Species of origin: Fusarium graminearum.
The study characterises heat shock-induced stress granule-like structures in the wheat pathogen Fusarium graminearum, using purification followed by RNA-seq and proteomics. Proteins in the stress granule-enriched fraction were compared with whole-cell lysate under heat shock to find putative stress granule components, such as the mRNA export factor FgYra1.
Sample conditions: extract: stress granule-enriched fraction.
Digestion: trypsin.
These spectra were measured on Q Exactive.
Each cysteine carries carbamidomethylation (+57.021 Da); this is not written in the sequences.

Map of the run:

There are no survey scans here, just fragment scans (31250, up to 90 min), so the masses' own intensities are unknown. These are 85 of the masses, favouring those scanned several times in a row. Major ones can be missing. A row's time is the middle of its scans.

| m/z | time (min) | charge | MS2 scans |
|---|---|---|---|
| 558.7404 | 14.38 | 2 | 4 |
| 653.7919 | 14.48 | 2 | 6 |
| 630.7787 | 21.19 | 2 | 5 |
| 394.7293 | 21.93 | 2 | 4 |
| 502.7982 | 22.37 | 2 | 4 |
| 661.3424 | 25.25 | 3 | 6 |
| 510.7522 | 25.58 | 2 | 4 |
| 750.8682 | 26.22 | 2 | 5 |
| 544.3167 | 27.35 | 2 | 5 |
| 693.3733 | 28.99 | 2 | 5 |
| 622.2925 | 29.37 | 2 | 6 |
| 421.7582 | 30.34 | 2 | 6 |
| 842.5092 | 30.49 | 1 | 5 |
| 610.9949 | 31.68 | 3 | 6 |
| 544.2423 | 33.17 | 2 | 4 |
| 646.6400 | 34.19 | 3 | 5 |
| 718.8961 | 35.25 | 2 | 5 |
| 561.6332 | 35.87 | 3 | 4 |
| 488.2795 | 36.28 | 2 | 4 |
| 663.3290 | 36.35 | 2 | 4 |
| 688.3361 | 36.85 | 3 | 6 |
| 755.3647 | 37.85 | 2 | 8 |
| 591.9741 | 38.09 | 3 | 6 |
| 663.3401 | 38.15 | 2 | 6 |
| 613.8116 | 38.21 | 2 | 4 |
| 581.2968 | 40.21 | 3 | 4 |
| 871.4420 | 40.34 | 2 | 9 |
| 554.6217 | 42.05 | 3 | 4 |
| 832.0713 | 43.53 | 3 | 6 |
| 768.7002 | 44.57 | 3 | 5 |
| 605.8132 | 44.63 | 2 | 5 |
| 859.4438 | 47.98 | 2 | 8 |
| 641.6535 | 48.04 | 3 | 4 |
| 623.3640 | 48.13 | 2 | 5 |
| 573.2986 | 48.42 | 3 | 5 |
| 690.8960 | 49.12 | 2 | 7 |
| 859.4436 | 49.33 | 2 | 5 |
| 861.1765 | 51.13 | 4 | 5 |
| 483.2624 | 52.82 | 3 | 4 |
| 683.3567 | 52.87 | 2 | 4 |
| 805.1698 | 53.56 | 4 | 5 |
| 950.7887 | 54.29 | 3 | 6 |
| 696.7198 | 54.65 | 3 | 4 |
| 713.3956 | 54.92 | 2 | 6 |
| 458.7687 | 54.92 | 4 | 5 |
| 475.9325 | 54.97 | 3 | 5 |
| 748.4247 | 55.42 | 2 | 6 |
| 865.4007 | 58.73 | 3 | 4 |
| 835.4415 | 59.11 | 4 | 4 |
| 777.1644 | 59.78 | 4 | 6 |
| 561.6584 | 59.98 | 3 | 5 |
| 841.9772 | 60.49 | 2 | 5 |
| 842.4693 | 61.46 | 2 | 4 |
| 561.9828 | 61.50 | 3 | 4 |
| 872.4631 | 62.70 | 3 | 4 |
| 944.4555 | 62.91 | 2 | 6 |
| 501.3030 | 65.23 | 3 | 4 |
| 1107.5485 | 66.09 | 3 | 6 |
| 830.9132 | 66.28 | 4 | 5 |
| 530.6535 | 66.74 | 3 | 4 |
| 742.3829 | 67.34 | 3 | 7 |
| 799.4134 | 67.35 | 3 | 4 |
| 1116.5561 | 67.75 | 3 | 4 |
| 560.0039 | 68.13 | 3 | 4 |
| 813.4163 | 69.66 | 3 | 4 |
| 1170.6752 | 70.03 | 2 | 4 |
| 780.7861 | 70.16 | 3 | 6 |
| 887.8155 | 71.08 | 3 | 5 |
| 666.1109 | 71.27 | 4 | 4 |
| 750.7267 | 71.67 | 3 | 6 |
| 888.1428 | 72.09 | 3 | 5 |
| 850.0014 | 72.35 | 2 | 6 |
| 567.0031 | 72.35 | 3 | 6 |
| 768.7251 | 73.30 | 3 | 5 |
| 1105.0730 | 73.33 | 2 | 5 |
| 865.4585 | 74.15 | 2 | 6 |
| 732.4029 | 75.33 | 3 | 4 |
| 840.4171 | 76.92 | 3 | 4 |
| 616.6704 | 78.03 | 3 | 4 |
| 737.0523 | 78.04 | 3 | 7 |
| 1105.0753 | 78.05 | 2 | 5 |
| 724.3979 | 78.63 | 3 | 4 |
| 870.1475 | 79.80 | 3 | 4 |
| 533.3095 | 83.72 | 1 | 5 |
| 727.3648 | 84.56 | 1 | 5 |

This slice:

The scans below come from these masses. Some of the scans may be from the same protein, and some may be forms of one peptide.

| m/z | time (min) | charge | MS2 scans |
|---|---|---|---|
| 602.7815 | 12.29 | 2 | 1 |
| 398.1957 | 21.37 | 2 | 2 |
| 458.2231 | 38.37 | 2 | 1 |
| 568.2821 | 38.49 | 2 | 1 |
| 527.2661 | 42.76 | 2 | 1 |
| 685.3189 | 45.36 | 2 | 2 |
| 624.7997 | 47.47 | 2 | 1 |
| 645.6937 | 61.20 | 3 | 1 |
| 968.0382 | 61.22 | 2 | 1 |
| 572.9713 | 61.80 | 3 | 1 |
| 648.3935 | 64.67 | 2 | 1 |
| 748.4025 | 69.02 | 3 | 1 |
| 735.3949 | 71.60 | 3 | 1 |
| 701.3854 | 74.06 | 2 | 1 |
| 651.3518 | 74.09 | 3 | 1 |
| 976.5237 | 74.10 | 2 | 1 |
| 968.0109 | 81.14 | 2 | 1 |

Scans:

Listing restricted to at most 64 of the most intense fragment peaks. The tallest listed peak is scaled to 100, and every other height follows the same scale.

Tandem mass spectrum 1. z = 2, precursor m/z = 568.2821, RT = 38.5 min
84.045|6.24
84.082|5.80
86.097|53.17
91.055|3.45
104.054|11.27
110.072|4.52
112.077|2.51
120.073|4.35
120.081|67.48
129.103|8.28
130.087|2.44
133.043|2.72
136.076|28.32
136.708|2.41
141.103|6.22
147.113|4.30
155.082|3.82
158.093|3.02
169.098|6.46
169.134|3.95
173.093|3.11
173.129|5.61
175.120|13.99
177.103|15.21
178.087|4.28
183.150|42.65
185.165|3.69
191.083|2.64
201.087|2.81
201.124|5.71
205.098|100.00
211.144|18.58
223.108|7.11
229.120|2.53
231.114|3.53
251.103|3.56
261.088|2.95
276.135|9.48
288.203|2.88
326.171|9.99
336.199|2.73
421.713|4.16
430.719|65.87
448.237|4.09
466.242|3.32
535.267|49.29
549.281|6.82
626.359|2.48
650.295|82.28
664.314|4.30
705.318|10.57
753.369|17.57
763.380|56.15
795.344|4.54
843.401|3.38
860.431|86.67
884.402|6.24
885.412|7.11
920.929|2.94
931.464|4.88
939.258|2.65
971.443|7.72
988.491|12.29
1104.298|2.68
Fragment assignments: 86.097 (immonium L/I), 120.081 (immonium F), 133.043 (immonium C(cam)), 141.103 (AP-CO internal), 158.093 (y1-NH3), 169.098 (AP internal), 175.120 (y1), 177.103 (a2), 183.150 (PL-CO internal), 201.124 (LD-CO internal), 205.098 (b2), 211.144 (PL internal), 229.120 (LD internal), 276.135 (b3), 288.203 (y2), 326.171 (PLD internal), 421.713 (y7-H2O++), 430.719 (y7++), 448.237 (y3), 466.242 (y8++), 535.267 (y4), 650.295 (y5), 763.380 (y6), 843.401 (y7-NH3), 860.431 (y7), 931.464 (y8), 988.491 (y9)
Suggested sequence: FGAPLDSCLR (very strong)
Source protein: Chromosome 2, complete genome (FGRAMPH1_01T11643, A0A1C3YMR3, Gibberella zeae)

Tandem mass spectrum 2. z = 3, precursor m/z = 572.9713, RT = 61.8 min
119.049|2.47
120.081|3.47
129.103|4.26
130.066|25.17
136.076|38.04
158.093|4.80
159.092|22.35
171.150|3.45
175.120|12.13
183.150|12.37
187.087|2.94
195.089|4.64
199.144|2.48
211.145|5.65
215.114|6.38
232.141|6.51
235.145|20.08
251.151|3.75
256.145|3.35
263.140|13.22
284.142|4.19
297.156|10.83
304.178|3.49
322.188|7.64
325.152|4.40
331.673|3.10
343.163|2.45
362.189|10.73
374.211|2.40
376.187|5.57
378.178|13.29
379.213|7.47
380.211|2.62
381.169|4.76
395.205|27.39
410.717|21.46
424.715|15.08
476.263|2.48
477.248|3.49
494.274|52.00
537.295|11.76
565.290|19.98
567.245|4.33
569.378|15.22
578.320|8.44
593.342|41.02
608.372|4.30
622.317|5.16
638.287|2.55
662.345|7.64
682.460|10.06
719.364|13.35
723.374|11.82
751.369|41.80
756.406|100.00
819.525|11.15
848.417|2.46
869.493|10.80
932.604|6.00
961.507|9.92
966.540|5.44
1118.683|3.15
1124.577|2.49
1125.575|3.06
Fragment assignments: 136.076 (immonium Y), 158.093 (y1-NH3), 159.092 (immonium W), 171.150 (VV-CO internal), 175.120 (y1), 183.150 (PI-CO internal), 195.089 (HG internal), 199.144 (VV internal), 211.145 (PI internal), 215.114 (y2-NH3), 232.141 (y2), 235.145 (YV-CO internal), 251.151 (IH internal), 256.145 (WP-CO internal), 263.140 (YV internal), 284.142 (WP internal), 304.178 (b3-H2O), 322.188 (b3), 374.211 (PIY internal), 376.187 (b6++), 378.178 (y3-NH3), 379.213 (b4), 381.169 (HGW internal), 395.205 (y3), 424.715 (b7++), 476.263 (y4-H2O), 477.248 (y4-NH3), 494.274 (y4), 537.295 (a5), 565.290 (b5), 567.245 (HGWW internal), 593.342 (y5), 723.374 (a6), 751.369 (b6), 756.406 (y6), 848.417 (b7), 869.493 (y7), 961.507 (b8), 966.540 (y8), 1124.577 (b9), 1125.575 (b9 13C)
Suggested sequence: AIHGWWPIYVVYGR (very strong)
Source protein: Chromosome 2, complete genome (FGRAMPH1_01T11643, A0A1C3YMR3, Gibberella zeae)

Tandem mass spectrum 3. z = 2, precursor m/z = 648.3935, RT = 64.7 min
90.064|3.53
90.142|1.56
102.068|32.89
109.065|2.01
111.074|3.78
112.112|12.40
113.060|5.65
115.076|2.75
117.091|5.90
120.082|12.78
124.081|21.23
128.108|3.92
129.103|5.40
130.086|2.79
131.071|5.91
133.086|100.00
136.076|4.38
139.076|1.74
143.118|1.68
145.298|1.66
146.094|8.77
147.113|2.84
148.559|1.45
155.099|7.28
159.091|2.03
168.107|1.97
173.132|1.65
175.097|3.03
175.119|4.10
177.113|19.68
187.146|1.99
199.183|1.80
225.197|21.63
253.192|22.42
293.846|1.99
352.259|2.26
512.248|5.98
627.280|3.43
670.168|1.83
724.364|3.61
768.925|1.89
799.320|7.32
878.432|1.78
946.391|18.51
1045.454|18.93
Fragment assignments: -
Suggested sequence: no peptide assigned

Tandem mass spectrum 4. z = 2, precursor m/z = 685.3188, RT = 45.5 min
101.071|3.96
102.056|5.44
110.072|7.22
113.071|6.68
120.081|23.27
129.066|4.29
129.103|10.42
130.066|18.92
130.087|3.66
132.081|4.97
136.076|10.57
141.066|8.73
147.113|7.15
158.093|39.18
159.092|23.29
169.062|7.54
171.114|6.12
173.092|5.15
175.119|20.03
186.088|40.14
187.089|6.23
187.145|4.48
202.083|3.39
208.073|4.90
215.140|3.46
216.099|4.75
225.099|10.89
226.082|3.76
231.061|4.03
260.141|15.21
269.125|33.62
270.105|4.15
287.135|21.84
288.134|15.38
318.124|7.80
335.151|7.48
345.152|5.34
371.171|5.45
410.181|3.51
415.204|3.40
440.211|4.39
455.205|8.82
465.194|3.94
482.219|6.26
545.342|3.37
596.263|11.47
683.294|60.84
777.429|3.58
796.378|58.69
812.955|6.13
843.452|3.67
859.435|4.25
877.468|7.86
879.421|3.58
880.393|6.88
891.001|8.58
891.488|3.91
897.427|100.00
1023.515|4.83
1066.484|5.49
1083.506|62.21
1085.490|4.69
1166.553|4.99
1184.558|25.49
Fragment assignments: 120.081 (immonium F), 158.093 (a2), 159.092 (immonium W), 169.062 (b2-NH3), 173.092 (AT internal), 175.119 (y1), 186.088 (b2), 187.089 (b2 13C), 187.145 (TL-CO internal), 202.083 (SN internal), 215.140 (TL internal), 260.141 (TW-CO internal), 269.125 (b3-H2O), 287.135 (b3), 288.134 (TW internal), 318.124 (y2-NH3), 335.151 (y2), 440.211 (y7-H2O++), 455.205 (b4-H2O), 465.194 (y3-NH3), 482.219 (y3), 596.263 (y4), 683.294 (y5), 796.378 (y6), 879.421 (y7-H2O), 880.393 (y7-NH3), 897.427 (y7), 1066.484 (y8-NH3), 1083.506 (y8), 1166.553 (y9-H2O), 1184.558 (y9)
Suggested sequence: NATWTLSNFCR (very strong)
Source protein: Importin subunit alpha (FUG_LOCUS122237, A0A4E9EBQ8, Gibberella zeae)

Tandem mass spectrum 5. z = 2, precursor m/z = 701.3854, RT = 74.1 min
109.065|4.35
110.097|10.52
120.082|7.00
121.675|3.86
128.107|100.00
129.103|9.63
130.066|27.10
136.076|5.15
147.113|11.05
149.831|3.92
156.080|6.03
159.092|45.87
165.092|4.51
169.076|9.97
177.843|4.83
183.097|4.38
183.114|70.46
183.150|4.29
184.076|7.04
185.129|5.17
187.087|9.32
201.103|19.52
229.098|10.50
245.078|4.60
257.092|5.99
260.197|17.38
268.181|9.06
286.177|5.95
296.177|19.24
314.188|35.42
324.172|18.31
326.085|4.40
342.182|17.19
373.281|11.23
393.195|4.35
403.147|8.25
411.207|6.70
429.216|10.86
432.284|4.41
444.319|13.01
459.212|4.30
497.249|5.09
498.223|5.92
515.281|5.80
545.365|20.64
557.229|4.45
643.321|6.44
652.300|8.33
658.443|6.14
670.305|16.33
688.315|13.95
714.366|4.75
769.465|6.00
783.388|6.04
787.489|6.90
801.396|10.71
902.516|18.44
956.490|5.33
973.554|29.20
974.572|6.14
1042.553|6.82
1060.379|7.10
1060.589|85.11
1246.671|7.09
Fragment assignments: -
Suggested sequence: unidentified

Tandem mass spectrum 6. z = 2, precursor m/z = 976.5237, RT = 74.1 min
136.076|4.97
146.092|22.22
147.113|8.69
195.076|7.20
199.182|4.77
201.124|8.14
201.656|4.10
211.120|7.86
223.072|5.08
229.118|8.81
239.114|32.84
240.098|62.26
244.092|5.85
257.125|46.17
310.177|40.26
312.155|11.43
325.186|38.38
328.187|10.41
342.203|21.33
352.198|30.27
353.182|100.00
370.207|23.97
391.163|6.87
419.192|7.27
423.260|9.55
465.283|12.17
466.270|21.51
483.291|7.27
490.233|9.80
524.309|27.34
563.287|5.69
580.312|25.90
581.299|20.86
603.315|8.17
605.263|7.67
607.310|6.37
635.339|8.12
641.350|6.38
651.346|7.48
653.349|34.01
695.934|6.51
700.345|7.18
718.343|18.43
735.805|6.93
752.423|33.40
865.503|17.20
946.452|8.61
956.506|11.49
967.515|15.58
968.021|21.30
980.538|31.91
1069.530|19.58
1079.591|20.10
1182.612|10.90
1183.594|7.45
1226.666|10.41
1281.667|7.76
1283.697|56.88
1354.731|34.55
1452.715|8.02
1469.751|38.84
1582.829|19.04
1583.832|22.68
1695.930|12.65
Fragment assignments: 136.076 (immonium Y), 147.113 (y1), 201.124 (LD-CO internal), 229.118 (LD internal), 239.114 (b2-H2O), 240.098 (b2-NH3), 244.092 (DAG internal), 257.125 (b2), 310.177 (y2), 328.187 (VDI internal), 342.203 (LLD internal), 352.198 (b3-H2O), 353.182 (b3-NH3), 370.207 (b3), 391.163 (DAGF internal), 419.192 (GFVD internal), 423.260 (y3), 465.283 (b4-H2O), 466.270 (b4-NH3), 483.291 (b4), 524.309 (y4), 580.312 (b5-H2O), 581.299 (b5-NH3), 635.339 (y5-H2O), 651.346 (b6-H2O), 653.349 (y5), 752.423 (y6), 865.503 (y7), 967.515 (prec-H2O++), 968.021 (prec-NH3++), 980.538 (y8), 1069.530 (b10-H2O), 1079.591 (y9), 1182.612 (b11-H2O), 1183.594 (b11-NH3), 1226.666 (y10), 1281.667 (b12-H2O), 1283.697 (y11), 1354.731 (y12), 1452.715 (y13-NH3), 1469.751 (y13), 1582.829 (y14), 1583.832 (y14 13C), 1695.930 (y15)
Suggested sequence: QQLLDAGFVDIVETIYK (very strong)
Source protein: Chromosome 2, complete genome (FGRAMPH1_01T11643, A0A1C3YMR3, Gibberella zeae)

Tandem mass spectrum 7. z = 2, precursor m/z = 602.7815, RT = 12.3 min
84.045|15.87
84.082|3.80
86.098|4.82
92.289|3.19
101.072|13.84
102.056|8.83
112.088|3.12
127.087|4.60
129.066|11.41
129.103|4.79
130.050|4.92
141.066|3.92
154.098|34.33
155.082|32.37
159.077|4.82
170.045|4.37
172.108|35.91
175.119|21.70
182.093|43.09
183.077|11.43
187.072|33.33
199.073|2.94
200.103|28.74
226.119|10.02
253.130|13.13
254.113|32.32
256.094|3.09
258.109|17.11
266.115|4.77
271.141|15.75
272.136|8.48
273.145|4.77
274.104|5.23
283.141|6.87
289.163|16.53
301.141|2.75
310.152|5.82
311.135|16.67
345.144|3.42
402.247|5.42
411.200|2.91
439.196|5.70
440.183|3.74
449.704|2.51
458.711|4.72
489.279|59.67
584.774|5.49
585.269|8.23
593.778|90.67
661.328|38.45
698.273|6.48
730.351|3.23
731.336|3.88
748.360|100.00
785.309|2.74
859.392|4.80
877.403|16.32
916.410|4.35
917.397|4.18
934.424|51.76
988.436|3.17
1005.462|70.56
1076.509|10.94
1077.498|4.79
Fragment assignments: 84.045 (immonium E-H2O), 86.098 (immonium L/I), 101.072 (a1), 102.056 (immonium E), 112.088 (immonium R-NH3), 129.066 (AG internal), 159.077 (GE-CO internal), 172.108 (a2), 175.119 (y1), 182.093 (b2-H2O), 183.077 (b2-NH3), 187.072 (GE internal), 200.103 (b2), 253.130 (b3-H2O), 254.113 (b3-NH3), 256.094 (GES-H2O internal), 258.109 (AGE internal), 271.141 (b3), 272.136 (y2-NH3), 274.104 (GES internal), 289.163 (y2), 310.152 (b4-H2O), 311.135 (b4-NH3), 345.144 (AGES internal), 402.247 (y3), 440.183 (b5-NH3), 458.711 (y9-H2O++), 489.279 (y4), 593.778 (prec-H2O++), 661.328 (y6), 698.273 (b8-H2O), 730.351 (y7-H2O), 731.336 (y7-NH3), 748.360 (y7), 785.309 (b9-H2O), 859.392 (y8-H2O), 877.403 (y8), 916.410 (b10), 917.397 (y9-NH3), 934.424 (y9), 988.436 (y10-NH3), 1005.462 (y10), 1076.509 (y11)
Suggested sequence: QAAGESGDSINR (very strong)
Source protein: Importin subunit alpha (FUG_LOCUS122237, A0A4E9EBQ8, Gibberella zeae)

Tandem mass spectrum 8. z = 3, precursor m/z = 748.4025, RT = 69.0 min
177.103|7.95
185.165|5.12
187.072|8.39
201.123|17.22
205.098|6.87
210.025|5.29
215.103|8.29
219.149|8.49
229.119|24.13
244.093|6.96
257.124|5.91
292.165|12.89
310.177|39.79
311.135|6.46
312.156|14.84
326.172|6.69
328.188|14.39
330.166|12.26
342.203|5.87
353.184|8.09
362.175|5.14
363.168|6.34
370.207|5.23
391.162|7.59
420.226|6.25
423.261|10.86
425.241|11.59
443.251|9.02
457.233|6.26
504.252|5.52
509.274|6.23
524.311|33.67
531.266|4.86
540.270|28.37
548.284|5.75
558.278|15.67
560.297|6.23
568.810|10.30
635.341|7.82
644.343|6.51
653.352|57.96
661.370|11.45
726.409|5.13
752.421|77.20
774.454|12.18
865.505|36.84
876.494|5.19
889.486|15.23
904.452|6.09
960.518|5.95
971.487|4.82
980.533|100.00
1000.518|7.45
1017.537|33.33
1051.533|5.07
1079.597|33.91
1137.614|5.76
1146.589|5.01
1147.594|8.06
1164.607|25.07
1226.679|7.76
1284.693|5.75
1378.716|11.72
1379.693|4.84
Relative to scan 6, this peptide measures about 291.15 Da heavier. Shared peaks include that scan's y3, y4, y5, y6, y7, y8, y9 and y10. Moved by the same mass: that scan's b2 to 548.284 (b4 here), b3 to 661.370 (b5 here), b4 to 774.454 (b6 here).
Fragment assignments: 177.103 (GF-CO internal), 187.072 (DA internal), 201.123 (LD-CO internal), 205.098 (GF internal), 215.103 (VD internal), 229.119 (LD internal), 244.093 (DAG internal), 257.124 (QQ internal), 292.165 (b2), 310.177 (y2), 312.156 (VET-H2O internal), 328.188 (VDI internal), 330.166 (VET internal), 342.203 (LLD internal), 362.175 (FVD internal), 370.207 (QQL internal), 391.162 (DAGF internal), 420.226 (b3), 423.261 (y3), 443.251 (IVET internal), 457.233 (DIVE internal), 509.274 (b9++), 524.311 (y4), 548.284 (b4), 635.341 (y5-H2O), 644.343 (b5-NH3), 653.352 (y5), 661.370 (b5), 752.421 (y6), 774.454 (b6), 865.505 (y7), 889.486 (b7), 960.518 (b8), 980.533 (y8), 1000.518 (b9-NH3), 1017.537 (b9), 1079.597 (y9), 1146.589 (b10-H2O), 1164.607 (b10), 1226.679 (y10), 1378.716 (b12)
Suggested sequence: YKQQLLDAGFVDIVETIYK (very strong)
Source protein: Chromosome 2, complete genome (FGRAMPH1_01T11643, A0A1C3YMR3, Gibberella zeae)

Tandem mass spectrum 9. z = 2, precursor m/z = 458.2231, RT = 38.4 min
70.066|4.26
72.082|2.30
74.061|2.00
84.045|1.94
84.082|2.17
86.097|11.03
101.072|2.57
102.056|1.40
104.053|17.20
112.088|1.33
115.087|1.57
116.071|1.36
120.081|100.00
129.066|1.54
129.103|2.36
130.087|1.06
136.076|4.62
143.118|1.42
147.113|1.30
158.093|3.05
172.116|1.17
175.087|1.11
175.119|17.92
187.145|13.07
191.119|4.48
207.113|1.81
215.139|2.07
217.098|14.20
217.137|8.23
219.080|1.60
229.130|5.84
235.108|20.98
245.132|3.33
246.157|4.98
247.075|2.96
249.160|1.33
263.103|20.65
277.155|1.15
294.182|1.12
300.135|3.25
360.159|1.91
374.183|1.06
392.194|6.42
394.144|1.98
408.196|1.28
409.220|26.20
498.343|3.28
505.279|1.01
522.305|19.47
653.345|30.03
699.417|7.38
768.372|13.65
Fragment assignments: 86.097 (immonium L/I), 104.053 (immonium M), 112.088 (immonium R-NH3), 120.081 (immonium F), 136.076 (immonium Y), 158.093 (y1-NH3), 175.119 (y1), 217.137 (MI-CO internal), 219.080 (DM-CO internal), 229.130 (y2-NH3), 235.108 (a2), 245.132 (MI internal), 246.157 (y2), 247.075 (DM internal), 249.160 (IY-CO internal), 263.103 (b2), 277.155 (IY internal), 360.159 (DMI internal), 392.194 (y3-NH3), 394.144 (b3), 408.196 (MIY internal), 409.220 (y3), 505.279 (y4-NH3), 522.305 (y4), 653.345 (y5), 768.372 (y6)
Suggested sequence: FDMIYAR (very strong)
Source protein: Chromosome 2, complete genome (FGRAMPH1_01T11643, A0A1C3YMR3, Gibberella zeae)

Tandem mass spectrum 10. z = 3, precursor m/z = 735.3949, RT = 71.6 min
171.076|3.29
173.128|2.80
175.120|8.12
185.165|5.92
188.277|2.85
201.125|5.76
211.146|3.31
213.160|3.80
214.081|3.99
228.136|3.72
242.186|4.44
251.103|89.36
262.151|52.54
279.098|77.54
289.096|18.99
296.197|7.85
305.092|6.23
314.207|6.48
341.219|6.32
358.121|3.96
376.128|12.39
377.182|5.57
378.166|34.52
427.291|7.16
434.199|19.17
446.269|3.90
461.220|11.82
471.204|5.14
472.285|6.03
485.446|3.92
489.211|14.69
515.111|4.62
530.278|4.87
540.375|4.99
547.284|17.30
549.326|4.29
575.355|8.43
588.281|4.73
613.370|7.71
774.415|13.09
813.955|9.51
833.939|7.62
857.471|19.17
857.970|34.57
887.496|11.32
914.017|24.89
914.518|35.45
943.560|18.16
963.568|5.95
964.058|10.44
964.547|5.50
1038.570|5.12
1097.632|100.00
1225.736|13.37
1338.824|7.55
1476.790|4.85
Fragment assignments: 173.128 (LS-CO internal), 175.120 (y1), 185.165 (VL-CO internal), 201.125 (LS internal), 211.146 (PL internal), 213.160 (VL internal), 228.136 (LN internal), 242.186 (LK internal), 251.103 (a2), 262.151 (y2), 279.098 (b2), 289.096 (CGA internal), 305.092 (SCG internal), 341.219 (LLN internal), 376.128 (SCGA internal), 377.182 (y3), 378.166 (b3), 434.199 (y4), 547.284 (y5), 549.326 (y10++), 613.370 (y11++), 774.415 (y7), 813.955 (y15++), 857.471 (y16++), 857.970 (y16++ 13C), 887.496 (y8), 914.017 (y17++), 914.518 (b17++), 1097.632 (y10), 1225.736 (y11), 1338.824 (y12)
Suggested sequence: DYVLSCGALKPLLNLLGDSR (very strong)
Source protein: Importin subunit alpha (FUG_LOCUS122237, A0A4E9EBQ8, Gibberella zeae)

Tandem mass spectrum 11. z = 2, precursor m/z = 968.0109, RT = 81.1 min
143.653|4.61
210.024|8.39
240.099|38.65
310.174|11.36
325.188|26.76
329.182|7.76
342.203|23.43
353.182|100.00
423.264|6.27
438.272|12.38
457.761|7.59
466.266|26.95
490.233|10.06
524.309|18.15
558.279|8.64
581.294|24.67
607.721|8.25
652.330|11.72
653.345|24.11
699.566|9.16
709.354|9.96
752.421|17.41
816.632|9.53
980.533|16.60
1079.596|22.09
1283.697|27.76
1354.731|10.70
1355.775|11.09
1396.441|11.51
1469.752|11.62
Compared with scan 6, this peptide measures about 17.03 Da lighter. The peaks in common include that scan's y4, y5, y6, y8, y9, y11, y12 and y13. Shifted by that mass: that scan's b2 to 240.099, b3 to 353.182, b4 to 466.266.
Fragment assignments: 240.099 (b2), 310.174 (y2), 325.188 (a3), 342.203 (LLD internal), 353.182 (b3), 423.264 (y3), 438.272 (a4), 466.266 (b4), 524.309 (y4), 581.294 (b5), 652.330 (b6), 653.345 (y5), 709.354 (b7), 752.421 (y6), 980.533 (y8), 1079.596 (y9), 1283.697 (y11), 1354.731 (y12), 1469.752 (y13)
Suggested sequence: [-17.0265]-QQLLDAGFVDIVETIYK (very strong)
Source protein: Chromosome 2, complete genome (FGRAMPH1_01T11643, A0A1C3YMR3, Gibberella zeae)

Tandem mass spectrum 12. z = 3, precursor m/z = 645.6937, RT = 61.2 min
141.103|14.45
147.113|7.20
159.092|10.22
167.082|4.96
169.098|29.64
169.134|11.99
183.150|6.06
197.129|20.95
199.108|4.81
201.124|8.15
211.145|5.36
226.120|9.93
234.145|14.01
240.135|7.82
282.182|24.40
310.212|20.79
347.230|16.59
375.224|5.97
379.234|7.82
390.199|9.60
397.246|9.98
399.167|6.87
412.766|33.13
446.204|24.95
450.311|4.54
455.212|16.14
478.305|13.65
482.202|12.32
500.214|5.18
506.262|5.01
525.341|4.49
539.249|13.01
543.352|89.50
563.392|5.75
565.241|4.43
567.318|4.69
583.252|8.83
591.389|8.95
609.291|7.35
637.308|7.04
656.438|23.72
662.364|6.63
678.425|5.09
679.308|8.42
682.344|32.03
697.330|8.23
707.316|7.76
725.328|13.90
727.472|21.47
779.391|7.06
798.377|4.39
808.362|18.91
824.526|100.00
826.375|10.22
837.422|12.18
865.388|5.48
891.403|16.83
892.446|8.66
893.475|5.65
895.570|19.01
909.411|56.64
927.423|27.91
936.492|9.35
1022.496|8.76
Fragment assignments: 141.103 (AP-CO internal), 147.113 (y1), 159.092 (immonium W), 169.098 (AP internal), 169.134 (PV-CO internal), 183.150 (LP-CO internal), 197.129 (PV internal), 199.108 (b2), 201.124 (LS internal), 211.145 (LP internal), 226.120 (PQ internal), 234.145 (y2), 240.135 (APA internal), 282.182 (IAP internal), 310.212 (LPV internal), 347.230 (y3), 379.234 (PALP internal), 397.246 (PVLS internal), 399.167 (PDW internal), 412.766 (y8++), 478.305 (PALPV internal), 500.214 (PDWT internal), 525.341 (y5-H2O), 539.249 (b5), 543.352 (y5), 591.389 (PALPVL internal), 656.438 (y6), 697.330 (a6), 707.316 (b6-H2O), 725.328 (b6), 727.472 (y7), 798.377 (a7), 808.362 (b7-H2O), 824.526 (y8), 826.375 (b7), 895.570 (y9), 909.411 (b8-H2O), 927.423 (b8), 1022.496 (b9-H2O)
Suggested sequence: TPQPDWTTIAPALPVLSK (very strong)
Source protein: Importin subunit alpha (FUG_LOCUS122237, A0A4E9EBQ8, Gibberella zeae)

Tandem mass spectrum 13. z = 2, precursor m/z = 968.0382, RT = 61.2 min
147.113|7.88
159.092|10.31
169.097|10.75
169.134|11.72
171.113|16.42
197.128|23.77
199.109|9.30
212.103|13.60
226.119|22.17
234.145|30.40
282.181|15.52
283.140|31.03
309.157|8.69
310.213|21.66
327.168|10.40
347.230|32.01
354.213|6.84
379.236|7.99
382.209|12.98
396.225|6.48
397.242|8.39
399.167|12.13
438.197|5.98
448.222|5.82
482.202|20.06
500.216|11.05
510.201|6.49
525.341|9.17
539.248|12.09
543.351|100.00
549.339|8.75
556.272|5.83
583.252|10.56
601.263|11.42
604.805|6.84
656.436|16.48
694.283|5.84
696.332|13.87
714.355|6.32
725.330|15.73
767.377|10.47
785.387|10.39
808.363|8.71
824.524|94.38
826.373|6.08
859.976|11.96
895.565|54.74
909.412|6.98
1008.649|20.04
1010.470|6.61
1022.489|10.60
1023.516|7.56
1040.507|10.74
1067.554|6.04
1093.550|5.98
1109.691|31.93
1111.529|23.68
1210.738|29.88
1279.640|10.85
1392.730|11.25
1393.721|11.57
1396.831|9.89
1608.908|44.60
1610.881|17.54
Same neutral mass as scan 12, in a different charge state and at about the same time. The peaks in common include scan 12's b7, y1, y2, y3, y5, y6, y8 and y9.
Fragment assignments: 147.113 (y1), 159.092 (immonium W), 169.097 (AP internal), 169.134 (PV-CO internal), 171.113 (a2), 197.128 (PV internal), 199.109 (b2), 226.119 (PQ internal), 234.145 (y2), 282.181 (IAP internal), 309.157 (b3-H2O), 310.213 (LPV internal), 327.168 (b3), 347.230 (y3), 379.236 (PALP internal), 399.167 (PDW internal), 438.197 (PQPD internal), 500.216 (PDWT internal), 525.341 (y5-H2O), 539.248 (b5), 543.351 (y5), 601.263 (PDWTT internal), 656.436 (y6), 725.330 (b6), 808.363 (b7-H2O), 824.524 (y8), 826.373 (b7), 859.976 (y16-H2O++), 895.565 (y9), 909.412 (b8-H2O), 1008.649 (y10), 1022.489 (b9-H2O), 1040.507 (b9), 1109.691 (y11), 1210.738 (y12), 1279.640 (b12), 1392.730 (b13), 1396.831 (y13), 1608.908 (y15)
Suggested sequence: TPQPDWTTIAPALPVLSK (strong)
Source protein: Importin subunit alpha (FUG_LOCUS122237, A0A4E9EBQ8, Gibberella zeae)

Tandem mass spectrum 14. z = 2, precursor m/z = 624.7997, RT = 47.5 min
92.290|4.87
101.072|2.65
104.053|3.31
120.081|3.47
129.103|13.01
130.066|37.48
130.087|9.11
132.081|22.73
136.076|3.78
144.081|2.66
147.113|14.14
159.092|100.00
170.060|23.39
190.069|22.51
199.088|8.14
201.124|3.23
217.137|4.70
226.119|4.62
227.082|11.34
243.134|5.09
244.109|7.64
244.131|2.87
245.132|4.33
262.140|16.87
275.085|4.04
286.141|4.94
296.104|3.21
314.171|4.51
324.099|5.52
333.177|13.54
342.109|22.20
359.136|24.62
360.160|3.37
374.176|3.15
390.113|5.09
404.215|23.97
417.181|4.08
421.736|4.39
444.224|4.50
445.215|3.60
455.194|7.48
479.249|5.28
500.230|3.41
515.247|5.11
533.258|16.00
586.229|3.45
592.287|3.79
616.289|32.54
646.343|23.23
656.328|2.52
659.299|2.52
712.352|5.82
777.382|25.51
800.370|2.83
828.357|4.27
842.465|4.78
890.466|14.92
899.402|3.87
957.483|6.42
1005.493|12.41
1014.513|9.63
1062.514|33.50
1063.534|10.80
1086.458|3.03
Fragment assignments: 104.053 (immonium M), 129.103 (y1-H2O), 130.087 (y1-NH3), 147.113 (y1), 159.092 (immonium W), 217.137 (LM-CO internal), 243.134 (LE internal), 244.109 (b2), 244.131 (y2-H2O), 245.132 (LM internal), 262.140 (y2), 286.141 (GDL internal), 314.171 (LEA internal), 333.177 (y3), 359.136 (b3), 360.160 (DLM internal), 374.176 (MLE internal), 404.215 (y4), 417.181 (GDLM internal), 445.215 (MLEA internal), 515.247 (y5-H2O), 533.258 (y5), 616.289 (prec-NH3++), 646.343 (y6), 777.382 (y7), 890.466 (y8), 1005.493 (y9), 1062.514 (y10)
Suggested sequence: WGDLMLEAADK (very strong)
Source protein: Chromosome 2, complete genome (FGRAMPH1_01T11643, A0A1C3YMR3, Gibberella zeae)

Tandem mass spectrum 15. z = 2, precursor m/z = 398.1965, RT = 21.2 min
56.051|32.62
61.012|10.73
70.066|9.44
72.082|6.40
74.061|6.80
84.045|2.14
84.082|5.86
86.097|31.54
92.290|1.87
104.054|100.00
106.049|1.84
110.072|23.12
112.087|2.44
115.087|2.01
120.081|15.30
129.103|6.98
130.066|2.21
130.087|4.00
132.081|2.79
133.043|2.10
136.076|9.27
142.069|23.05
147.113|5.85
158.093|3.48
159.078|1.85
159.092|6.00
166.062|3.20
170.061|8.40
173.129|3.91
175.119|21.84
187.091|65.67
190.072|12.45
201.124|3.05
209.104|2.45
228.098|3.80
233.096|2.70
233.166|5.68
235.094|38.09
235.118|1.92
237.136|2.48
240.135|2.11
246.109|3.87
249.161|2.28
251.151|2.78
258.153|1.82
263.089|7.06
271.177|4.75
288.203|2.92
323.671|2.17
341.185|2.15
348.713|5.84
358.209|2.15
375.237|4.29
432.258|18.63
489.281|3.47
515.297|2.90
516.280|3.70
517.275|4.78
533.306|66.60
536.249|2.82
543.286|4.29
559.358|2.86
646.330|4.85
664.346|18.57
Fragment assignments: 74.061 (immonium T), 86.097 (immonium L/I), 104.054 (immonium M), 112.087 (immonium R-NH3), 158.093 (y1-NH3), 159.078 (TG internal), 173.129 (SI-CO internal), 175.119 (y1), 201.124 (SI internal), 228.098 (TGS-H2O internal), 233.096 (MT internal), 235.094 (a2), 246.109 (TGS internal), 258.153 (y5-H2O++), 263.089 (b2), 271.177 (y2-NH3), 288.203 (y2), 323.671 (y6-H2O++), 358.209 (y3-NH3), 375.237 (y3), 432.258 (y4), 515.297 (y5-H2O), 516.280 (y5-NH3), 533.306 (y5), 646.330 (y6-H2O), 664.346 (y6)
Suggested sequence: MMTGSIR (very strong)
Source protein: Chromosome 2, complete genome (FGRAMPH1_01T11643, A0A1C3YMR3, Gibberella zeae)

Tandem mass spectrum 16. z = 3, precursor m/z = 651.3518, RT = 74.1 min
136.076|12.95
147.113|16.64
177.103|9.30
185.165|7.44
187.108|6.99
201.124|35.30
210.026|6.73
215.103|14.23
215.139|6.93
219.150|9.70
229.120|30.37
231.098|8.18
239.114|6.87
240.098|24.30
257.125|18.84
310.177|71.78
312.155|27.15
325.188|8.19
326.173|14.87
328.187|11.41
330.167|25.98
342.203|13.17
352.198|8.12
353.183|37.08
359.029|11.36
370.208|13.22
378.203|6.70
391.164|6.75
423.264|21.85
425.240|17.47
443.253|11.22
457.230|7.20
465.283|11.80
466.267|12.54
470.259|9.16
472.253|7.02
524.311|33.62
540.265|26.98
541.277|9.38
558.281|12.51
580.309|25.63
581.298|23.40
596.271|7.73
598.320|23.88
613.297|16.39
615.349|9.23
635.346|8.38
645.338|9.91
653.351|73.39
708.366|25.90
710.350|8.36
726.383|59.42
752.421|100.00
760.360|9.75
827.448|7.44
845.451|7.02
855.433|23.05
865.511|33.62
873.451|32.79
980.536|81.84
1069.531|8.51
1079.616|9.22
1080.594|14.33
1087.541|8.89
Same neutral mass as scan 6, at another charge and at about the same time. Recurring here: that scan's y1, y2, y3, y4, y5, y6, y7 and y8.
Fragment assignments: 136.076 (immonium Y), 147.113 (y1), 187.108 (VD-CO internal), 201.124 (LD-CO internal), 215.103 (VD internal), 215.139 (TI internal), 229.120 (LD internal), 231.098 (ET internal), 239.114 (b2-H2O), 240.098 (b2-NH3), 257.125 (b2), 310.177 (y2), 312.155 (VET-H2O internal), 328.187 (VDI internal), 330.167 (VET internal), 342.203 (LLD internal), 352.198 (b3-H2O), 353.183 (b3-NH3), 370.208 (b3), 378.203 (TIY internal), 391.164 (DAGF internal), 423.264 (y3), 443.253 (IVET internal), 457.230 (DIVE internal), 465.283 (b4-H2O), 466.267 (b4-NH3), 524.311 (y4), 580.309 (b5-H2O), 581.298 (b5-NH3), 598.320 (b5), 635.346 (y5-H2O), 645.338 (prec-H2O+++), 653.351 (y5), 708.366 (b7-H2O), 726.383 (b7), 752.421 (y6), 845.451 (a8), 855.433 (b8-H2O), 865.511 (y7), 873.451 (b8), 980.536 (y8), 1069.531 (b10-H2O), 1079.616 (y9), 1087.541 (b10)
Suggested sequence: QQLLDAGFVDIVETIYK (very strong)
Source protein: Chromosome 2, complete genome (FGRAMPH1_01T11643, A0A1C3YMR3, Gibberella zeae)

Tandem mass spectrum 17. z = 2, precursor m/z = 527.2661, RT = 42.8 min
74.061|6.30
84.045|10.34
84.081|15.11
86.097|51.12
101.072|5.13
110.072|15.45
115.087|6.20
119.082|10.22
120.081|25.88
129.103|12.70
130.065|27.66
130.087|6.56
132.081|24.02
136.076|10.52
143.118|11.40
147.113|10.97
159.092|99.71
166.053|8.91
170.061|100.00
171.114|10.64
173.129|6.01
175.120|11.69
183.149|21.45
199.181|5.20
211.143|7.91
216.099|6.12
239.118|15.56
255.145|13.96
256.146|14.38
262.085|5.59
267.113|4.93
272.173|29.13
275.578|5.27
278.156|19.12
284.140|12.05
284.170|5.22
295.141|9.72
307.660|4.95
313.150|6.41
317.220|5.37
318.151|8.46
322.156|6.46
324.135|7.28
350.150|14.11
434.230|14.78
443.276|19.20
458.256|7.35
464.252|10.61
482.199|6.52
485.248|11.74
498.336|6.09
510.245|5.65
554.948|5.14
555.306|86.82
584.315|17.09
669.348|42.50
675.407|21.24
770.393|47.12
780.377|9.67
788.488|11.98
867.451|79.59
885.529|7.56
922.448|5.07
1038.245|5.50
Fragment assignments: 74.061 (immonium T), 159.092 (immonium W), 175.120 (y1), 216.099 (TN internal), 255.145 (y2-NH3), 256.146 (a2), 272.173 (y2), 278.156 (y4++), 284.140 (b2), 295.141 (PTN-H2O internal), 313.150 (PTN internal), 434.230 (y7++), 458.256 (y3), 482.199 (b4-NH3), 555.306 (y4), 669.348 (y5), 770.393 (y6), 867.451 (y7)
Suggested sequence: WPTNPWPR (very strong)
Source protein: Chromosome 2, complete genome (FGRAMPH1_01T11643, A0A1C3YMR3, Gibberella zeae)

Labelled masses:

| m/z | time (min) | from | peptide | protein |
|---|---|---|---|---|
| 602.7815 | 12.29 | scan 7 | QAAGESGDSINR | Importin subunit alpha (A0A4E9EBQ8) |
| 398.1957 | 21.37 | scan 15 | MMTGSIR | Chromosome 2, complete genome (A0A1C3YMR3) |
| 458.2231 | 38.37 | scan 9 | FDMIYAR | Chromosome 2, complete genome (A0A1C3YMR3) |
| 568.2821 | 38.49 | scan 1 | FGAPLDSCLR | Chromosome 2, complete genome (A0A1C3YMR3) |
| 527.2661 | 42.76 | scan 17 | WPTNPWPR | Chromosome 2, complete genome (A0A1C3YMR3) |
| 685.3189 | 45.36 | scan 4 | NATWTLSNFCR | Importin subunit alpha (A0A4E9EBQ8) |
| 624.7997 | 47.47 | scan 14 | WGDLMLEAADK | Chromosome 2, complete genome (A0A1C3YMR3) |
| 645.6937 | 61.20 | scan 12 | TPQPDWTTIAPALPVLSK | Importin subunit alpha (A0A4E9EBQ8) |
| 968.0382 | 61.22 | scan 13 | TPQPDWTTIAPALPVLSK | Importin subunit alpha (A0A4E9EBQ8) |
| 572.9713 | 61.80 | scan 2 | AIHGWWPIYVVYGR | Chromosome 2, complete genome (A0A1C3YMR3) |
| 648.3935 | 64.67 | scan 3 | no label | - |
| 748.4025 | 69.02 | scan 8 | YKQQLLDAGFVDIVETIYK | Chromosome 2, complete genome (A0A1C3YMR3) |
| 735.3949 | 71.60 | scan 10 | DYVLSCGALKPLLNLLGDSR | Importin subunit alpha (A0A4E9EBQ8) |
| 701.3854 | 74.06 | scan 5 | no label | - |
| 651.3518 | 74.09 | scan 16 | QQLLDAGFVDIVETIYK | Chromosome 2, complete genome (A0A1C3YMR3) |
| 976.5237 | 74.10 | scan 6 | QQLLDAGFVDIVETIYK | Chromosome 2, complete genome (A0A1C3YMR3) |
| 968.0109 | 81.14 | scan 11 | [-17.0265]-QQLLDAGFVDIVETIYK | Chromosome 2, complete genome (A0A1C3YMR3) |

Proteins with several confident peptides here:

- Scans 1, 2, 6, 8, 9, 11, 14, 15, 16 and 17: 8 peptides of Chromosome 2, complete genome (FGRAMPH1_01T11643, A0A1C3YMR3, Gibberella zeae). These scans cover residues 168-181, 225-272 and 325-338 of its 340 residues.
- Scans 4, 7, 10, 12 and 13: 4 peptides of Importin subunit alpha (FUG_LOCUS122237, A0A4E9EBQ8, Gibberella zeae). These scans cover residues 202-221, 228-238, 241-258 and 458-469 of its 1967 residues.